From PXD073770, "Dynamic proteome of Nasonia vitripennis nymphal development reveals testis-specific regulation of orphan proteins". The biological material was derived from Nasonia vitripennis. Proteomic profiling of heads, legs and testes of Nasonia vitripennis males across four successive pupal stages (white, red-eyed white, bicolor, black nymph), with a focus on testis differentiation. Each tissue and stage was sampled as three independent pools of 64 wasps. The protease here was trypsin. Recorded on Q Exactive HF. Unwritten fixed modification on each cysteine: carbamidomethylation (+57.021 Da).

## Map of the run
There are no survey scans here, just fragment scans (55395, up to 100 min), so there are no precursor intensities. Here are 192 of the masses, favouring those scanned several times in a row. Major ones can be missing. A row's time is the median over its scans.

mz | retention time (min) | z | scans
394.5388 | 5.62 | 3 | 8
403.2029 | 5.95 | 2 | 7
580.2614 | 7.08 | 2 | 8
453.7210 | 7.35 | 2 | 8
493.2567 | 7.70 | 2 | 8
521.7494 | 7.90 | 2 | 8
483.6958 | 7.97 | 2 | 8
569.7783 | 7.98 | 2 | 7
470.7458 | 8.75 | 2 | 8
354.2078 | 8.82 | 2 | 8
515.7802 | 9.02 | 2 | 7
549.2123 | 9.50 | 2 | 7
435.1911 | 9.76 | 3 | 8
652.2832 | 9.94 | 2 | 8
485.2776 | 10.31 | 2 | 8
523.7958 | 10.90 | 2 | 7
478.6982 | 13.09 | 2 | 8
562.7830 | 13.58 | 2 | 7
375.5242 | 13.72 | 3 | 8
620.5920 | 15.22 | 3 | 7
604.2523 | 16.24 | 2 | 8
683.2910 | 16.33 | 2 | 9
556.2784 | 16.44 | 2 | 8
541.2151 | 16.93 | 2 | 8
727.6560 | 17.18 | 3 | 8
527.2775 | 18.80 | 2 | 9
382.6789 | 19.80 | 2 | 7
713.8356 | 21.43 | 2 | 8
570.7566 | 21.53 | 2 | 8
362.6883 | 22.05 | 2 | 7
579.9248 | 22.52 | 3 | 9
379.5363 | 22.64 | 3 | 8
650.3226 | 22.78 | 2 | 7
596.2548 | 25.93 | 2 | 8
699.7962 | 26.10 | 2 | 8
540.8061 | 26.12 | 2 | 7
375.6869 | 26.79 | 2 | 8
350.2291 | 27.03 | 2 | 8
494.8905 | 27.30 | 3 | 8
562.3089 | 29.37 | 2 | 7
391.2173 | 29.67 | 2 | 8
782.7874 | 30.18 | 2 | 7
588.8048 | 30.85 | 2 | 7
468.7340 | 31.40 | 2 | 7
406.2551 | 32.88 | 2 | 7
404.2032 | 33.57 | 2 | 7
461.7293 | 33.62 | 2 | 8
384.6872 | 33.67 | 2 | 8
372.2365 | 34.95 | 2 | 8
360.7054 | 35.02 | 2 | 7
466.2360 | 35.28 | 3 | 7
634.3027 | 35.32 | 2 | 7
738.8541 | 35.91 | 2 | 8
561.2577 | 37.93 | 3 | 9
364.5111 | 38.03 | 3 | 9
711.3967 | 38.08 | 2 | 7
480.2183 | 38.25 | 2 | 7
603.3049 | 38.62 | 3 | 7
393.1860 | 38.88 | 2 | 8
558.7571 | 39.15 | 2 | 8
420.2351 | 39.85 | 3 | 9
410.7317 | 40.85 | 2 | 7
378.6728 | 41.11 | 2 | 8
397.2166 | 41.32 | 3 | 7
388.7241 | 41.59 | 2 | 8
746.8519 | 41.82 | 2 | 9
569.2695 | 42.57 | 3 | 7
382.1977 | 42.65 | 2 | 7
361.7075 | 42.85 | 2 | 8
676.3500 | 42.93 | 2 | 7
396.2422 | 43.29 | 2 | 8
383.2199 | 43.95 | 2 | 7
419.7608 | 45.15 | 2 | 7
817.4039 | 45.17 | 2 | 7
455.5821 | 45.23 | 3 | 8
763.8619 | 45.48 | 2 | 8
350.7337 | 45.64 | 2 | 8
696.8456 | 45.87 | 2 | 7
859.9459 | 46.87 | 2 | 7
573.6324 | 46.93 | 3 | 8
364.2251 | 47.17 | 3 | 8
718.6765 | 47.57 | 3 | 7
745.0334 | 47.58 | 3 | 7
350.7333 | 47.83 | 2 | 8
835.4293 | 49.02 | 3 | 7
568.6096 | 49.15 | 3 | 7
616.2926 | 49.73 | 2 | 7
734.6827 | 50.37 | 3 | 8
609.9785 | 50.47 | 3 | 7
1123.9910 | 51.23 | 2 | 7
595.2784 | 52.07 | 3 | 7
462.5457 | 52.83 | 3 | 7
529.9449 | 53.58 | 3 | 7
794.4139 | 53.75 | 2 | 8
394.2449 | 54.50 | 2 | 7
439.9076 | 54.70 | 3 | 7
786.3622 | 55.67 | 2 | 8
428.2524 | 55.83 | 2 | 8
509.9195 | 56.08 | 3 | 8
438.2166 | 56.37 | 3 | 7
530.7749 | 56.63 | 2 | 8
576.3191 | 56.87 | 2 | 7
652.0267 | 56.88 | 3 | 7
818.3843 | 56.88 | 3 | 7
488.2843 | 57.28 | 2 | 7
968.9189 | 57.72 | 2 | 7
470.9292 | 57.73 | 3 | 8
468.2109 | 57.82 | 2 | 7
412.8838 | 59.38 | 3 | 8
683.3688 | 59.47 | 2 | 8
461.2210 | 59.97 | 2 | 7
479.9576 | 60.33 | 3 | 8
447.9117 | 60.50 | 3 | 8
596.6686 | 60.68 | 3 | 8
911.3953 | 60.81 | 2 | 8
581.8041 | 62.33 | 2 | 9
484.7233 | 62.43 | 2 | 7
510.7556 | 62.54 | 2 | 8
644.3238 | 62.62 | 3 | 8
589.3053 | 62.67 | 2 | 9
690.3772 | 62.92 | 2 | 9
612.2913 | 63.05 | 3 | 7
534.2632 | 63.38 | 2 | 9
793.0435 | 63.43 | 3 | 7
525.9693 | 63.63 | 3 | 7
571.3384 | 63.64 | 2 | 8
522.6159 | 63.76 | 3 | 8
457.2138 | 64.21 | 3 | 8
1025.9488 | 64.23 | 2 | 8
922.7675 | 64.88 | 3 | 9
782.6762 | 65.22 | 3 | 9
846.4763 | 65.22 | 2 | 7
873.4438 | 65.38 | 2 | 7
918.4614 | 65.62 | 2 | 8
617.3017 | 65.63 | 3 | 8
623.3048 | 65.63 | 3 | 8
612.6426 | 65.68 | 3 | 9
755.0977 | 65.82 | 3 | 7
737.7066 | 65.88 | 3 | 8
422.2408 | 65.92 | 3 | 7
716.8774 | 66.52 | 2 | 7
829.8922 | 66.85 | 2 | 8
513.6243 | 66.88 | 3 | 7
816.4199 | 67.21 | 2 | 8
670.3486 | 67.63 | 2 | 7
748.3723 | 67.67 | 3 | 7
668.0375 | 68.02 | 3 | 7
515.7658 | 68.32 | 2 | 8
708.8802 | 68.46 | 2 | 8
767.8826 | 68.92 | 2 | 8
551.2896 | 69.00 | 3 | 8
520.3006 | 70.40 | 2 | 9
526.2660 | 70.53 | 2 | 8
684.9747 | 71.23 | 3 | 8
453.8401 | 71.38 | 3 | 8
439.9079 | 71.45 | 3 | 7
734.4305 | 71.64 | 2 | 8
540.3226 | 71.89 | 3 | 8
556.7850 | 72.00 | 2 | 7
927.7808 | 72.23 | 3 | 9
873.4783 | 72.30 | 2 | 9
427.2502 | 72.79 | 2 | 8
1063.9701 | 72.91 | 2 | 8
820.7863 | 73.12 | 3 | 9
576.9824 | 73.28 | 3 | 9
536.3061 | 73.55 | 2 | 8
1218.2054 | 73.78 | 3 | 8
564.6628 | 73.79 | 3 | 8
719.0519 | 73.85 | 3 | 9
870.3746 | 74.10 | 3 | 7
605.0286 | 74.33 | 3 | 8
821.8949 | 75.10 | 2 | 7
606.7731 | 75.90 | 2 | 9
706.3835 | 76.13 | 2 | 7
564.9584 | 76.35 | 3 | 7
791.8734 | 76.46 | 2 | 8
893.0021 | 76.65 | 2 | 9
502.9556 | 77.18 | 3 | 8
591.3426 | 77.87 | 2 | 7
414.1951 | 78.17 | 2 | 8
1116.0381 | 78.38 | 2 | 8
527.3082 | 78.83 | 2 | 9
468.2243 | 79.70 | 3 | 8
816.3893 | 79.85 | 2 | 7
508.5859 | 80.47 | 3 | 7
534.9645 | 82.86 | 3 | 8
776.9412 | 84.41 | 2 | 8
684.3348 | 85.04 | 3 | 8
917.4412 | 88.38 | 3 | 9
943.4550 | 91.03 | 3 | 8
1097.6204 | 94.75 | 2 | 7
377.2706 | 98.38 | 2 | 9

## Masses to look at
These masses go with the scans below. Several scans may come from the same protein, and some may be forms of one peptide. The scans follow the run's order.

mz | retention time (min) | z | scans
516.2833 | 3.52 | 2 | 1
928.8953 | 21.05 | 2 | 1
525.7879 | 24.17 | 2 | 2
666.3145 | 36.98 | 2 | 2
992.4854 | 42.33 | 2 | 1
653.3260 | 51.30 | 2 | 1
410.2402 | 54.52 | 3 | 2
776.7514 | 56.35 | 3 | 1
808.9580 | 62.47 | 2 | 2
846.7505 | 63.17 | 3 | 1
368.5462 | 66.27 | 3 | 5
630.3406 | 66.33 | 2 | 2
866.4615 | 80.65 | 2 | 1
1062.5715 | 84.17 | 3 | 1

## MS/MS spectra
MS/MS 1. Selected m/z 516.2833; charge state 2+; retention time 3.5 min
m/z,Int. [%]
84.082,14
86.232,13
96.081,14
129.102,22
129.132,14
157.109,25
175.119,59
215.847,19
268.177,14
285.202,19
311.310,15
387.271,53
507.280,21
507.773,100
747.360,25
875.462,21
Possible identities: {"RKPTSESAR": "fairly confident"}
Protein: Plectin/eS10 N-terminal domain-containing protein (100117021, A0A7M7LIT0)
Assignments:
mz,ion
84.082,immonium K-NH3
157.109,y(1)-H2O
175.119,y(1)
268.177,b(2)-NH3
285.202,b(2)
507.280,precursor-H2O++
507.773,precursor-NH3++
747.360,y(7)
875.462,y(8)

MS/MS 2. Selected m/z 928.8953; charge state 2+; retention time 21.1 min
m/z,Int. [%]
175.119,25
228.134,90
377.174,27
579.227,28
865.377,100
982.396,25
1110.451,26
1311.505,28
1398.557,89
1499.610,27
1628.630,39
Possible identities: {"VQETSNSEDSSLSDSDR at M+1": "confident"}
Protein: Ubiquitin carboxyl-terminal hydrolase 47 (A0A7M7QBM2)
Assignments:
mz,ion
175.119,y(1)
228.134,b(2)
377.174,y(3)
579.227,y(5)
1110.451,y(10)
1311.505,y(12)
1398.557,y(13)
1499.610,y(14)
1628.630,y(15)

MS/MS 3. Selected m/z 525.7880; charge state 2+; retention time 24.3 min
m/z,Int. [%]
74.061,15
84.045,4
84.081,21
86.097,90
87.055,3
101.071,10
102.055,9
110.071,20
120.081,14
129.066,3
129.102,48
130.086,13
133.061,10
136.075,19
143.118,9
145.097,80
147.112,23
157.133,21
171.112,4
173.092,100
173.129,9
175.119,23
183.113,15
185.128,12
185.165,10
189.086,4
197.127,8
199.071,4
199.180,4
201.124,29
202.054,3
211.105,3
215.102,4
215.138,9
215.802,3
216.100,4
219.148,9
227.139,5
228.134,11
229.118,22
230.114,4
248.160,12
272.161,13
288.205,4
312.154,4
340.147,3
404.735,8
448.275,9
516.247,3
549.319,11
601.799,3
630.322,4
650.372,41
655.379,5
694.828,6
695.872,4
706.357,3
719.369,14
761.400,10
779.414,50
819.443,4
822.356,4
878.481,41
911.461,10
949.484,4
Possible identities: {"TAVETTSLTK": "confident"}
Protein: Ubiquitin carboxyl-terminal hydrolase 47 (A0A7M7QBM2)
Assignments:
mz,ion
74.061,a(1)
84.045,immonium E-H2O
84.081,immonium K-NH3
86.097,immonium L/I
102.055,immonium E
129.102,y(1)-H2O
130.086,y(1)-NH3
143.118,internal-AV-CO
145.097,a(2)
147.112,y(1)
171.112,internal-AV
173.092,b(2)
173.129,internal-SL-CO
183.113,internal-SL-H2O
189.086,internal-TS
197.127,internal-LT-H2O
201.124,internal-SL
211.105,internal-VE-H2O
215.138,internal-LT
229.118,internal-VE
248.160,y(2)
272.161,b(3)
448.275,y(4)
549.319,y(5)
650.372,y(6)
761.400,y(7)-H2O
779.414,y(7)
878.481,y(8)

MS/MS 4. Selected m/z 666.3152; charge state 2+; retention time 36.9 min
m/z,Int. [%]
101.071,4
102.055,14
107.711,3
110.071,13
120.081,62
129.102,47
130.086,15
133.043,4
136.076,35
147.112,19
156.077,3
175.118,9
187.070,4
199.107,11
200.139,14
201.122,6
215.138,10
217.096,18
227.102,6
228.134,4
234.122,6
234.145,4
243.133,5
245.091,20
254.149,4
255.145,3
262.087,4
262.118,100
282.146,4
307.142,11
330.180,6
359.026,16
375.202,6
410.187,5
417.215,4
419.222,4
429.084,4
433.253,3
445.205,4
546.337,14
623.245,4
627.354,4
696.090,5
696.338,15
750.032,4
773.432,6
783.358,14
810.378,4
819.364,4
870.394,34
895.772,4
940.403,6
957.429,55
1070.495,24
Possible identities: {"FNISSSYNNSAK": "confident"}
Protein: Ubiquitin carboxyl-terminal hydrolase 47 (A0A7M7QBM2)
Assignments:
mz,ion
120.081,immonium F
129.102,y(1)-H2O
130.086,y(1)-NH3
136.076,immonium Y
147.112,y(1)
200.139,y(2)-H2O
201.122,y(2)-NH3
228.134,internal-NI
234.122,a(2)
245.091,b(2)-NH3
262.118,b(2)
375.202,b(3)
419.222,y(4)
445.205,b(4)-NH3
696.338,y(6)
783.358,y(7)
870.394,y(8)
940.403,y(9)-NH3
957.429,y(9)
1070.495,y(10)

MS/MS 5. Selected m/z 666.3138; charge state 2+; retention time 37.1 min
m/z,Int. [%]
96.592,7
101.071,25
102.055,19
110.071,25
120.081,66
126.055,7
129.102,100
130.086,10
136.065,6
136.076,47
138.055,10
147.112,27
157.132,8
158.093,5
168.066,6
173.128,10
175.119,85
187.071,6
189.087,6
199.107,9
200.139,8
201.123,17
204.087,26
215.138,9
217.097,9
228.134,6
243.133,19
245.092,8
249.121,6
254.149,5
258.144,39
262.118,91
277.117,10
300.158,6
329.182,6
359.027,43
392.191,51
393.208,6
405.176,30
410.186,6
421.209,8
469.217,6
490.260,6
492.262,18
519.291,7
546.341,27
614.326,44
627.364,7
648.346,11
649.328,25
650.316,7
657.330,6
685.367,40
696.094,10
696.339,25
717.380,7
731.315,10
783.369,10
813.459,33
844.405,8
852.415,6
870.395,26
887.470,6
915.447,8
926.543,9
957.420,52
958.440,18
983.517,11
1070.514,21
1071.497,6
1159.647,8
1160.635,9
Same precursor as scan 4 and at about the same time. The peaks in common include scan 4's b(2), y(1), y(6), y(7), y(8), y(9) and y(10).
Possible identities: {"FNISSSYNNSAK": "confident"}
Protein: Ubiquitin carboxyl-terminal hydrolase 47 (A0A7M7QBM2)
Assignments:
mz,ion
120.081,immonium F
129.102,y(1)-H2O
130.086,y(1)-NH3
136.076,immonium Y
147.112,y(1)
200.139,y(2)-H2O
201.123,y(2)-NH3
245.092,b(2)-NH3
262.118,b(2)
392.191,y(7)++
696.339,y(6)
783.369,y(7)
870.395,y(8)
957.420,y(9)
1070.514,y(10)

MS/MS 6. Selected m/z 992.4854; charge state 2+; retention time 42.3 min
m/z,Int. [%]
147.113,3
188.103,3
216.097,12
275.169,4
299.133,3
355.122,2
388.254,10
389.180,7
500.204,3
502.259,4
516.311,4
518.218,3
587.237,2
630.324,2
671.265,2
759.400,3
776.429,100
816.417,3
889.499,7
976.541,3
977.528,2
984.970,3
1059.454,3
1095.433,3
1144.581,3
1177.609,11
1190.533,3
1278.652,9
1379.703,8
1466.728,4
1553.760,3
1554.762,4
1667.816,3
Possible identities: {"NTTNSSTTSNSIPYQLQK": "confident"}
Protein: Ubiquitin carboxyl-terminal hydrolase 47 (A0A7M7QBM2)
Assignments:
mz,ion
147.113,y(1)
188.103,a(2)
216.097,b(2)
275.169,y(2)
299.133,b(3)-H2O
388.254,y(3)
389.180,internal-PYQ
500.204,b(5)-H2O
516.311,y(4)
518.218,b(5)
587.237,b(6)-H2O
630.324,internal-PYQLQ
759.400,y(6)-NH3
776.429,y(6)
889.499,y(7)
976.541,y(8)
1095.433,b(11)
1177.609,y(10)
1190.533,b(12)-H2O
1278.652,y(11)
1379.703,y(12)
1466.728,y(13)
1553.760,y(14)
1554.762,y(14) isotope
1667.816,y(15)

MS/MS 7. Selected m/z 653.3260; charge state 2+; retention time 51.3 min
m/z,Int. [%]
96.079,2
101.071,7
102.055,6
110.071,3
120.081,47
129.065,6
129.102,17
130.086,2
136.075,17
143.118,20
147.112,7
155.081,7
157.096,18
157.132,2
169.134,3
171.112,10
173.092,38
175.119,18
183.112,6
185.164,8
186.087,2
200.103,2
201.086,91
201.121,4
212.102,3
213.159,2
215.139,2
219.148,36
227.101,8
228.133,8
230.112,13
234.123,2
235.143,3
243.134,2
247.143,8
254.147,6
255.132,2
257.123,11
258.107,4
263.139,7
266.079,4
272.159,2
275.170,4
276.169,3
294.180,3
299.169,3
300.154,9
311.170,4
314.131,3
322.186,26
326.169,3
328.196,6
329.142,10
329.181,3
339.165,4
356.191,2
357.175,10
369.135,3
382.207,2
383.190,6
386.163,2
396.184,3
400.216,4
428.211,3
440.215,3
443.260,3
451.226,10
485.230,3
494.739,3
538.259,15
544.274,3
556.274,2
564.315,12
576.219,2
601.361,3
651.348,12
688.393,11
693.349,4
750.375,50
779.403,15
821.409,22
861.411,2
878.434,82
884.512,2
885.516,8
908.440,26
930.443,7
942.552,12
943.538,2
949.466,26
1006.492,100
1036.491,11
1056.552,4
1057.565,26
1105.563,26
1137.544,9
Possible identities: {"AEVGAGAGELEFR": "confident"}
Protein: Plectin/eS10 N-terminal domain-containing protein (100117021, A0A7M7LIT0)
Assignments:
mz,ion
101.071,internal-GA-CO
102.055,immonium E
120.081,immonium F
129.065,internal-GA
129.102,internal-VG-CO
157.096,internal-VG
173.092,a(2)
175.119,y(1)
186.087,internal-GAG
200.103,internal-AGA
201.086,b(2)
215.139,internal-EL-CO
228.133,internal-VGA
243.134,internal-EL
257.123,internal-GAGA
258.107,internal-AGE
272.159,a(3)
300.154,b(3)
322.186,y(2)
329.181,a(4)
339.165,b(4)-H2O
357.175,b(4)
400.216,a(5)
428.211,b(5)
451.226,y(3)
485.230,b(6)
494.739,y(10)-H2O++
538.259,b(7)-H2O
544.274,y(11)-H2O++
556.274,b(7)
564.315,y(4)
693.349,y(5)
750.375,y(6)
821.409,y(7)
861.411,y(8)-NH3
878.434,y(8)
949.466,y(9)
1006.492,y(10)
1105.563,y(11)
Apparently also in the isolation window: FVDGPVSGGVIGAK (2+, m/z 651.86): y(1) 147.112, b(2) 247.143, y(3) 275.170, y(7) 601.361, y(8) 688.393, y(10) 884.512

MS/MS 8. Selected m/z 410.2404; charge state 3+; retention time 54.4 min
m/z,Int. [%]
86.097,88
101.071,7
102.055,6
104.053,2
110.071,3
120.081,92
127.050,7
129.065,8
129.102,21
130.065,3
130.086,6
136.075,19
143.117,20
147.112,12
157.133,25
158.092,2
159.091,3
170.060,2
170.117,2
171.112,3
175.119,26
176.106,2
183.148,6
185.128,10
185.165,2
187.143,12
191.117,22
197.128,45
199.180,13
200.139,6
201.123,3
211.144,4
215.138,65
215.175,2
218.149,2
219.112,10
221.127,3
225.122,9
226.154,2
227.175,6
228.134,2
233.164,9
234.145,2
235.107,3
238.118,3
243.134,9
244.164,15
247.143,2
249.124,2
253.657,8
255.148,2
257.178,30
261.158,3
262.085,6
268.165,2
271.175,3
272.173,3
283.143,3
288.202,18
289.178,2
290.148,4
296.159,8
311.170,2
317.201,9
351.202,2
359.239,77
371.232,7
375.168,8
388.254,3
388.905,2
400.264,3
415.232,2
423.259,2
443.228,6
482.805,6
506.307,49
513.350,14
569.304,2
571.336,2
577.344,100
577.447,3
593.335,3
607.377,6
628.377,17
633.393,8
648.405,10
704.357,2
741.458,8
Possible identities: {"M[+15.9949]NLLLDIRPK": "confident"}
Protein: Ubiquitin carboxyl-terminal hydrolase 47 (A0A7M7QBM2)
Assignments:
mz,ion
86.097,immonium L/I
104.053,immonium M
129.102,y(1)-H2O
130.086,y(1)-NH3
147.112,y(1)
226.154,y(2)-H2O
244.164,y(2)
257.178,y(4)++
262.085,b(2)
311.170,b(3)-CH4SO
371.232,y(6)++
375.168,b(3)
388.905,precursor-CH4SO+++
400.264,y(3)
513.350,y(4)
628.377,y(5)
741.458,y(6)

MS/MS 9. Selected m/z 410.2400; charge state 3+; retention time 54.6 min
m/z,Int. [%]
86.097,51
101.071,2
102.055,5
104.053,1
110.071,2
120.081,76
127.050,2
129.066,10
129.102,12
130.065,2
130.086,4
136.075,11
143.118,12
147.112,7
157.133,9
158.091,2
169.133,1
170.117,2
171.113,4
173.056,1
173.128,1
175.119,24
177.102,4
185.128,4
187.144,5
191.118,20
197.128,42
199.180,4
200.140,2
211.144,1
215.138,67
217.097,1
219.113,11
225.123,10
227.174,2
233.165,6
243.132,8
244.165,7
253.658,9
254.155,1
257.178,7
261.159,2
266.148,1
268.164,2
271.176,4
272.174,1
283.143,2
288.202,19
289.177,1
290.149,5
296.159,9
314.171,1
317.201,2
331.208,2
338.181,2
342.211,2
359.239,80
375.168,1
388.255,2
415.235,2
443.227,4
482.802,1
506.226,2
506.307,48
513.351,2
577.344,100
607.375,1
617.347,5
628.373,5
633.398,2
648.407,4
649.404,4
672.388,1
Same precursor as scan 8 and at about the same time. Recurring here: scan 8's b(3), y(1), y(2), y(4), y(4)++ and y(5).
Possible identities: {"M[+15.9949]NLLLDIRPK": "fairly confident"}
Protein: Ubiquitin carboxyl-terminal hydrolase 47 (A0A7M7QBM2)
Assignments:
mz,ion
86.097,immonium L/I
104.053,immonium M
129.102,y(1)-H2O
130.086,y(1)-NH3
147.112,y(1)
244.165,y(2)
257.178,y(4)++
375.168,b(3)
513.351,y(4)
628.373,y(5)

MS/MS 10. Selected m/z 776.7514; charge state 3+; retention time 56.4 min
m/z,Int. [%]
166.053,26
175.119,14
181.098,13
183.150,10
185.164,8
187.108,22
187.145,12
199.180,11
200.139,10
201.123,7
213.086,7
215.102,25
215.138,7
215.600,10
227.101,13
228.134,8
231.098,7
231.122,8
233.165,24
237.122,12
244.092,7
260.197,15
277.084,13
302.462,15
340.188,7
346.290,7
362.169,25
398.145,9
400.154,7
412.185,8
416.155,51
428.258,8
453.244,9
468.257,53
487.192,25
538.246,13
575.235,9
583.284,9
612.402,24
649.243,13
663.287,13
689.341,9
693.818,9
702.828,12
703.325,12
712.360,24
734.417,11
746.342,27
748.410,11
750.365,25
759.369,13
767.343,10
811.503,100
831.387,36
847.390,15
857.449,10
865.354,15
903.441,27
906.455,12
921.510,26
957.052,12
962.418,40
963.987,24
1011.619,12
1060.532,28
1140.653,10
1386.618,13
Possible identities: {"DYHAPKHPELESIPNLQVIK": "fairly confident"}
Protein: Plectin/eS10 N-terminal domain-containing protein (100117021, A0A7M7LIT0)
Assignments:
mz,ion
260.197,y(2)
340.188,internal-PEL
398.145,b(3)-H2O
416.155,b(3)
453.244,internal-PNLQ
487.192,b(4)
538.246,b(9)++
693.818,b(12)-H2O++
702.828,b(12)++
703.325,b(12)++ isotope
750.365,b(13)-H2O++
759.369,b(13)++
811.503,y(7)
831.387,b(7)-H2O
921.510,y(16)++
957.052,y(17)++
1011.619,y(9)
1140.653,y(10)
1386.618,b(12)-H2O

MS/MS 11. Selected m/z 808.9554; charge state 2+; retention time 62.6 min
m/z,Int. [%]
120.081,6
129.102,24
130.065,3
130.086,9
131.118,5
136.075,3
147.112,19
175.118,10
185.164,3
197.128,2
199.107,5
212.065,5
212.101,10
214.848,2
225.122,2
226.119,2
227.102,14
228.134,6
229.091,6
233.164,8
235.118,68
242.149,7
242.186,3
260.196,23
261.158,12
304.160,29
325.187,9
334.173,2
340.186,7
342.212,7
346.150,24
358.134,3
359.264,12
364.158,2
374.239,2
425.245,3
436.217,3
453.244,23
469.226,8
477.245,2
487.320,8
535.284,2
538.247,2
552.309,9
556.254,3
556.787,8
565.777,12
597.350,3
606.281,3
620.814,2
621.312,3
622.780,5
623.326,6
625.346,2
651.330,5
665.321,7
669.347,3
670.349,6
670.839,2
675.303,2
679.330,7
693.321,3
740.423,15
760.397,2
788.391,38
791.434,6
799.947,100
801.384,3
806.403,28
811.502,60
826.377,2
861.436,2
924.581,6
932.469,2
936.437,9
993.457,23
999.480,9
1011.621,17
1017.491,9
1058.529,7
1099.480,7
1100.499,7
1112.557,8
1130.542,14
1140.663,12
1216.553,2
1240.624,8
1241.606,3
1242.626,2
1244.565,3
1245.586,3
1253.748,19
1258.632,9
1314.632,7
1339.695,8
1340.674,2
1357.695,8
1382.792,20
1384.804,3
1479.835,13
Against scan 10, this peptide measures about 711.34 Da lighter. The peaks in common include scan 10's y(2), y(7), y(9) and y(10).
Possible identities: {"HPELESIPNLQVIK": "confident"}
Protein: Plectin/eS10 N-terminal domain-containing protein (100117021, A0A7M7LIT0)
Assignments:
mz,ion
129.102,y(1)-H2O
130.086,y(1)-NH3
147.112,y(1)
199.107,internal-PE-CO
212.101,internal-PN
227.102,internal-PE
228.134,internal-NL
235.118,b(2)
242.149,internal-LQ
242.186,y(2)-H2O
260.196,y(2)
325.187,internal-IPN
340.186,internal-PEL
346.150,b(3)-H2O
359.264,y(3)
364.158,b(3)
453.244,internal-PNLQ
469.226,internal-PELE
477.245,b(4)
487.320,y(4)
552.309,internal-PNLQV
556.787,b(10)-H2O++
606.281,b(5)
620.814,b(11)-H2O++
621.312,b(11)-NH3++
665.321,a(6)
669.347,internal-PELESI
670.349,b(12)-H2O++
670.839,b(12)-NH3++
675.303,b(6)-H2O
693.321,b(6)
740.423,y(13)++
788.391,b(7)-H2O
799.947,precursor-H2O++
806.403,b(7)
811.502,y(7)
924.581,y(8)
999.480,b(9)-H2O
1011.621,y(9)
1017.491,b(9)
1112.557,b(10)-H2O
1140.663,y(10)
1240.624,b(11)-H2O
1241.606,b(11)-NH3
1253.748,y(11)
1258.632,b(11)
1339.695,b(12)-H2O
1340.674,b(12)-NH3
1357.695,b(12)
1382.792,y(12)
1479.835,y(13)

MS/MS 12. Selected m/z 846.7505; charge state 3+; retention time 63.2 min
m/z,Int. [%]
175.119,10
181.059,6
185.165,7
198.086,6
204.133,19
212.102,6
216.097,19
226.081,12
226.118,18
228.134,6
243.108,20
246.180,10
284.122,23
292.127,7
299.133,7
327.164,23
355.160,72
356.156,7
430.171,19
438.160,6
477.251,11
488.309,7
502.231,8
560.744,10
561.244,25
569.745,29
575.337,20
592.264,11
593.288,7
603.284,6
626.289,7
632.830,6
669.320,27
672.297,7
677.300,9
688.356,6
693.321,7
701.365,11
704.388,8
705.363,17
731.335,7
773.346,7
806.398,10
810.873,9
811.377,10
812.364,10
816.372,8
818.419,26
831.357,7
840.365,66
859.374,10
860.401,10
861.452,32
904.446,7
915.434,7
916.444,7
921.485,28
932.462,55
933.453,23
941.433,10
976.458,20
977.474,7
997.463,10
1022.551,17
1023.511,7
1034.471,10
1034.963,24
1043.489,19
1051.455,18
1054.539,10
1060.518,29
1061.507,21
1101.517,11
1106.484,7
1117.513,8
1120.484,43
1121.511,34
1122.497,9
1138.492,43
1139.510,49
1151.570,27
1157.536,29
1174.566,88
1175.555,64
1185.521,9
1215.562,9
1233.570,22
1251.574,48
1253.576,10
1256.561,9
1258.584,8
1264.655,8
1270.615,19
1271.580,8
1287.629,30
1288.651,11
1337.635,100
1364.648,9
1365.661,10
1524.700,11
Possible identities: {"FTGSHFYPNSLINQNNESELVK": "confident"}
Protein: Ubiquitin carboxyl-terminal hydrolase 47 (A0A7M7QBM2)
Assignments:
mz,ion
246.180,y(2)
299.133,internal-PNS
488.309,y(4)
560.744,b(10)-H2O++
561.244,b(10)-NH3++
569.745,b(10)++
575.337,y(5)
626.289,b(11)++
677.300,b(6)
704.388,y(6)
731.335,b(13)-NH3++
812.364,a(7)
818.419,y(7)
840.365,b(7)
915.434,y(8)-NH3
916.444,y(8)-NH3 isotope
932.462,y(8)
1043.489,y(9)-NH3
1051.455,b(9)
1060.518,y(9)
1120.484,b(10)-H2O
1138.492,b(10)
1157.536,y(10)-NH3
1174.566,y(10)
1233.570,b(11)-H2O
1251.574,b(11)
1270.615,y(11)-NH3
1287.629,y(11)
1364.648,b(12)
1365.661,b(12) isotope

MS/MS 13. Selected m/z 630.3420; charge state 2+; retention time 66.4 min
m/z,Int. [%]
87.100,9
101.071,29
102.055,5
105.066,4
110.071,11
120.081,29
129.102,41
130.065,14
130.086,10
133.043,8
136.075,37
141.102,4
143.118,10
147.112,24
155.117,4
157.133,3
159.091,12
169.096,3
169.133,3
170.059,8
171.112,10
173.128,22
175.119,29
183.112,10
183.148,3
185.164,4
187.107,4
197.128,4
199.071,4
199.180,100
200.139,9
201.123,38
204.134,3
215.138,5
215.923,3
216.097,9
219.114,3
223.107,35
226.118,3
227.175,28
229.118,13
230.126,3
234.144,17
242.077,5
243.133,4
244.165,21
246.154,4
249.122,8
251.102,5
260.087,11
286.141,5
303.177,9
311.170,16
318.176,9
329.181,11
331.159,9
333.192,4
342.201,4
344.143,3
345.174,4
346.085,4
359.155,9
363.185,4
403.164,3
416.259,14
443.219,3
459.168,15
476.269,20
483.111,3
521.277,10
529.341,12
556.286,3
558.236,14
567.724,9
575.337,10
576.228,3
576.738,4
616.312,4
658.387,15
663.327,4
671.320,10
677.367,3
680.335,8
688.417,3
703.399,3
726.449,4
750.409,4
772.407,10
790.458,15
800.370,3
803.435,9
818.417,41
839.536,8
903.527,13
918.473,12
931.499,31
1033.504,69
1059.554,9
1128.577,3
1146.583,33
Possible identities: {"LLDDDLVLESK": "confident"}
Protein: Ubiquitin carboxyl-terminal hydrolase 47 (A0A7M7QBM2)
Assignments:
mz,ion
102.055,immonium E
129.102,y(1)-H2O
130.086,y(1)-NH3
147.112,y(1)
199.180,a(2)
227.175,b(2)
234.144,y(2)
342.201,b(3)
344.143,internal-LDD
345.174,y(3)-H2O
346.085,internal-DDD
363.185,y(3)
459.168,internal-LDDD
476.269,y(4)
575.337,y(5)
688.417,y(6)
803.435,y(7)
918.473,y(8)
1033.504,y(9)
1128.577,y(10)-H2O
1146.583,y(10)

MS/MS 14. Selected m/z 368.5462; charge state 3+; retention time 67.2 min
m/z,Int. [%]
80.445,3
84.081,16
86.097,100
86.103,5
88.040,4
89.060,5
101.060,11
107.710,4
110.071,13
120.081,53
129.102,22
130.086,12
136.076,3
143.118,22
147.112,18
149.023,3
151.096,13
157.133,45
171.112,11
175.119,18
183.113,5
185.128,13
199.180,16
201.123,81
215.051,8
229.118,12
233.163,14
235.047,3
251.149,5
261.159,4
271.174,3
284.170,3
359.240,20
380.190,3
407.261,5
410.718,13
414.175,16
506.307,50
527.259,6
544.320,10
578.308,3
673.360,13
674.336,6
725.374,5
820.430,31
Possible identities: {"VAIFEHLFK": "confident"}
Protein: Plectin/eS10 N-terminal domain-containing protein (100117021, A0A7M7LIT0)
Assignments:
mz,ion
84.081,immonium K-NH3
86.097,immonium L/I
110.071,immonium H
120.081,immonium F
129.102,y(1)-H2O
130.086,y(1)-NH3
143.118,a(2)
147.112,y(1)
157.133,internal-AI-CO
171.112,b(2)
185.128,internal-AI
233.163,internal-IF-CO
251.149,internal-HL
261.159,internal-IF
380.190,internal-EHL
407.261,y(3)
410.718,y(6)++
414.175,internal-FEH
527.259,internal-IFEH
544.320,y(4)
673.360,y(5)
820.430,y(6)

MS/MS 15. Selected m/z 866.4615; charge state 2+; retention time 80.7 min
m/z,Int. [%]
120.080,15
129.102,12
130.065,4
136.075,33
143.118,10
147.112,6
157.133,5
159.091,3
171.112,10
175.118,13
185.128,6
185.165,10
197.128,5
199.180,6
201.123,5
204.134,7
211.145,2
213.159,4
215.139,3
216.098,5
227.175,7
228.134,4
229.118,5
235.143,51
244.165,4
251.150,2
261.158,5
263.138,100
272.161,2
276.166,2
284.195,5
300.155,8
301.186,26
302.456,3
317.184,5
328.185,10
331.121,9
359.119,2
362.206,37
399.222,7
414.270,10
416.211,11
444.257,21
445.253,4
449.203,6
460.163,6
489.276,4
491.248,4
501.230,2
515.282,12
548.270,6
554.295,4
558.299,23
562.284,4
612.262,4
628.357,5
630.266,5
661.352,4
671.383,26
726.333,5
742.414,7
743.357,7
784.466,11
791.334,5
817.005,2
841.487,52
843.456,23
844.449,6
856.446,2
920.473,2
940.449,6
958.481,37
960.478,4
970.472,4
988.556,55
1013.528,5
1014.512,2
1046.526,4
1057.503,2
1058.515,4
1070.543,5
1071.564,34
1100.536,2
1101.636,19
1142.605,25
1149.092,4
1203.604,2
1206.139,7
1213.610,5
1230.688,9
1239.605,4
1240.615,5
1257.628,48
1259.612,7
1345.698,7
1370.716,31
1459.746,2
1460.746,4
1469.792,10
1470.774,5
Possible identities: {"VYVIDALDTNIVDGPK": "confident"}
Protein: Ubiquitin carboxyl-terminal hydrolase 47 (A0A7M7QBM2)
Assignments:
mz,ion
129.102,y(1)-H2O
136.075,immonium Y
147.112,y(1)
157.133,internal-AL-CO
185.128,internal-AL
185.165,internal-VI-CO
201.123,internal-ID-CO
213.159,internal-VI
216.098,internal-TN
228.134,internal-NI
229.118,internal-ID
235.143,a(2)
244.165,y(2)
263.138,b(2)
300.155,internal-IDA
301.186,y(3)
328.185,internal-VID
331.121,internal-DTN
362.206,b(3)
399.222,internal-VIDA
416.211,y(4)
491.248,internal-YVID
515.282,y(5)
628.357,y(6)
661.352,b(6)
742.414,y(7)
843.456,y(8)
958.481,y(9)
1071.564,y(10)
1142.605,y(11)
1239.605,y(12)-H2O
1240.615,y(12)-NH3
1257.628,y(12)
1370.716,y(13)
1469.792,y(14)

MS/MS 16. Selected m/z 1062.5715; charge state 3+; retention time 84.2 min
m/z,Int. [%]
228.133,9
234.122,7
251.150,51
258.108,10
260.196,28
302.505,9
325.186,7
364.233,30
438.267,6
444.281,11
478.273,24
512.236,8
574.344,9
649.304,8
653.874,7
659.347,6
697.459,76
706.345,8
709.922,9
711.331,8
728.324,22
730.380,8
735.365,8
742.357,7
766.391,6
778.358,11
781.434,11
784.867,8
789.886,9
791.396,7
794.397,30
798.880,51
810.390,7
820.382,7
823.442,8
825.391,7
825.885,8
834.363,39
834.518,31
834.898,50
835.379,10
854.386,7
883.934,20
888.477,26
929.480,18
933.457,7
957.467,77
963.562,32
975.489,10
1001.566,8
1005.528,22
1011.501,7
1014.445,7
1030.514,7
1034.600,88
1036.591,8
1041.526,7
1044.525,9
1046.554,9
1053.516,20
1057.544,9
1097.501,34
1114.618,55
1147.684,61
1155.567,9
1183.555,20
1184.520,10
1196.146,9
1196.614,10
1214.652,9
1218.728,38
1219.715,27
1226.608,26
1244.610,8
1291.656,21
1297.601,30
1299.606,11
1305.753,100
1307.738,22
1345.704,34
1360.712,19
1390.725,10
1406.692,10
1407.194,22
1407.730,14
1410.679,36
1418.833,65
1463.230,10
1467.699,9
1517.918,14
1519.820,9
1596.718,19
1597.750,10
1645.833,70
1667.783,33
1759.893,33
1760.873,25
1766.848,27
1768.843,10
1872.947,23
Possible identities: no reliable match

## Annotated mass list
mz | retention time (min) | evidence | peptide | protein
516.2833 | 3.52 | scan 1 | RKPTSESAR | Plectin/eS10 N-terminal domain-containing protein (A0A7M7LIT0)
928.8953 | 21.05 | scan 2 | VQETSNSEDSSLSDSDR at M+1 | Ubiquitin carboxyl-terminal hydrolase 47 (A0A7M7QBM2)
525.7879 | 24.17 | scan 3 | TAVETTSLTK | Ubiquitin carboxyl-terminal hydrolase 47 (A0A7M7QBM2)
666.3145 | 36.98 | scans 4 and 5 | FNISSSYNNSAK | Ubiquitin carboxyl-terminal hydrolase 47 (A0A7M7QBM2)
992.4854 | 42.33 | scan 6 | NTTNSSTTSNSIPYQLQK | Ubiquitin carboxyl-terminal hydrolase 47 (A0A7M7QBM2)
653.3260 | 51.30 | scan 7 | AEVGAGAGELEFR | Plectin/eS10 N-terminal domain-containing protein (A0A7M7LIT0)
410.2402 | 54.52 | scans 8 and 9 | M[+15.9949]NLLLDIRPK | Ubiquitin carboxyl-terminal hydrolase 47 (A0A7M7QBM2)
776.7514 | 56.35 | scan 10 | DYHAPKHPELESIPNLQVIK | Plectin/eS10 N-terminal domain-containing protein (A0A7M7LIT0)
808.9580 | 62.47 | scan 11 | HPELESIPNLQVIK | Plectin/eS10 N-terminal domain-containing protein (A0A7M7LIT0)
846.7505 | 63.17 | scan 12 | FTGSHFYPNSLINQNNESELVK | Ubiquitin carboxyl-terminal hydrolase 47 (A0A7M7QBM2)
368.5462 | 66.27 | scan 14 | VAIFEHLFK | Plectin/eS10 N-terminal domain-containing protein (A0A7M7LIT0)
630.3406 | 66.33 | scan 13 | LLDDDLVLESK | Ubiquitin carboxyl-terminal hydrolase 47 (A0A7M7QBM2)
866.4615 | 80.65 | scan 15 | VYVIDALDTNIVDGPK | Ubiquitin carboxyl-terminal hydrolase 47 (A0A7M7QBM2)
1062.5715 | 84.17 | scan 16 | unassigned | -

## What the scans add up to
- Scans 1, 7, 10, 11 and 14: 5 peptides of Plectin/eS10 N-terminal domain-containing protein (100117021, A0A7M7LIT0). These scans cover residues 9-17, 26-45, 94-102 and 135-147 of its 157 residues.
- Scans 2, 3, 4, 5, 6, 8, 9, 12, 13 and 15: 8 peptides of Ubiquitin carboxyl-terminal hydrolase 47 (A0A7M7QBM2). These scans cover residues 191-208, 219-228, 690-699, 715-730, 770-780, 867-878, 910-926 and 950-971 of its 1277 residues.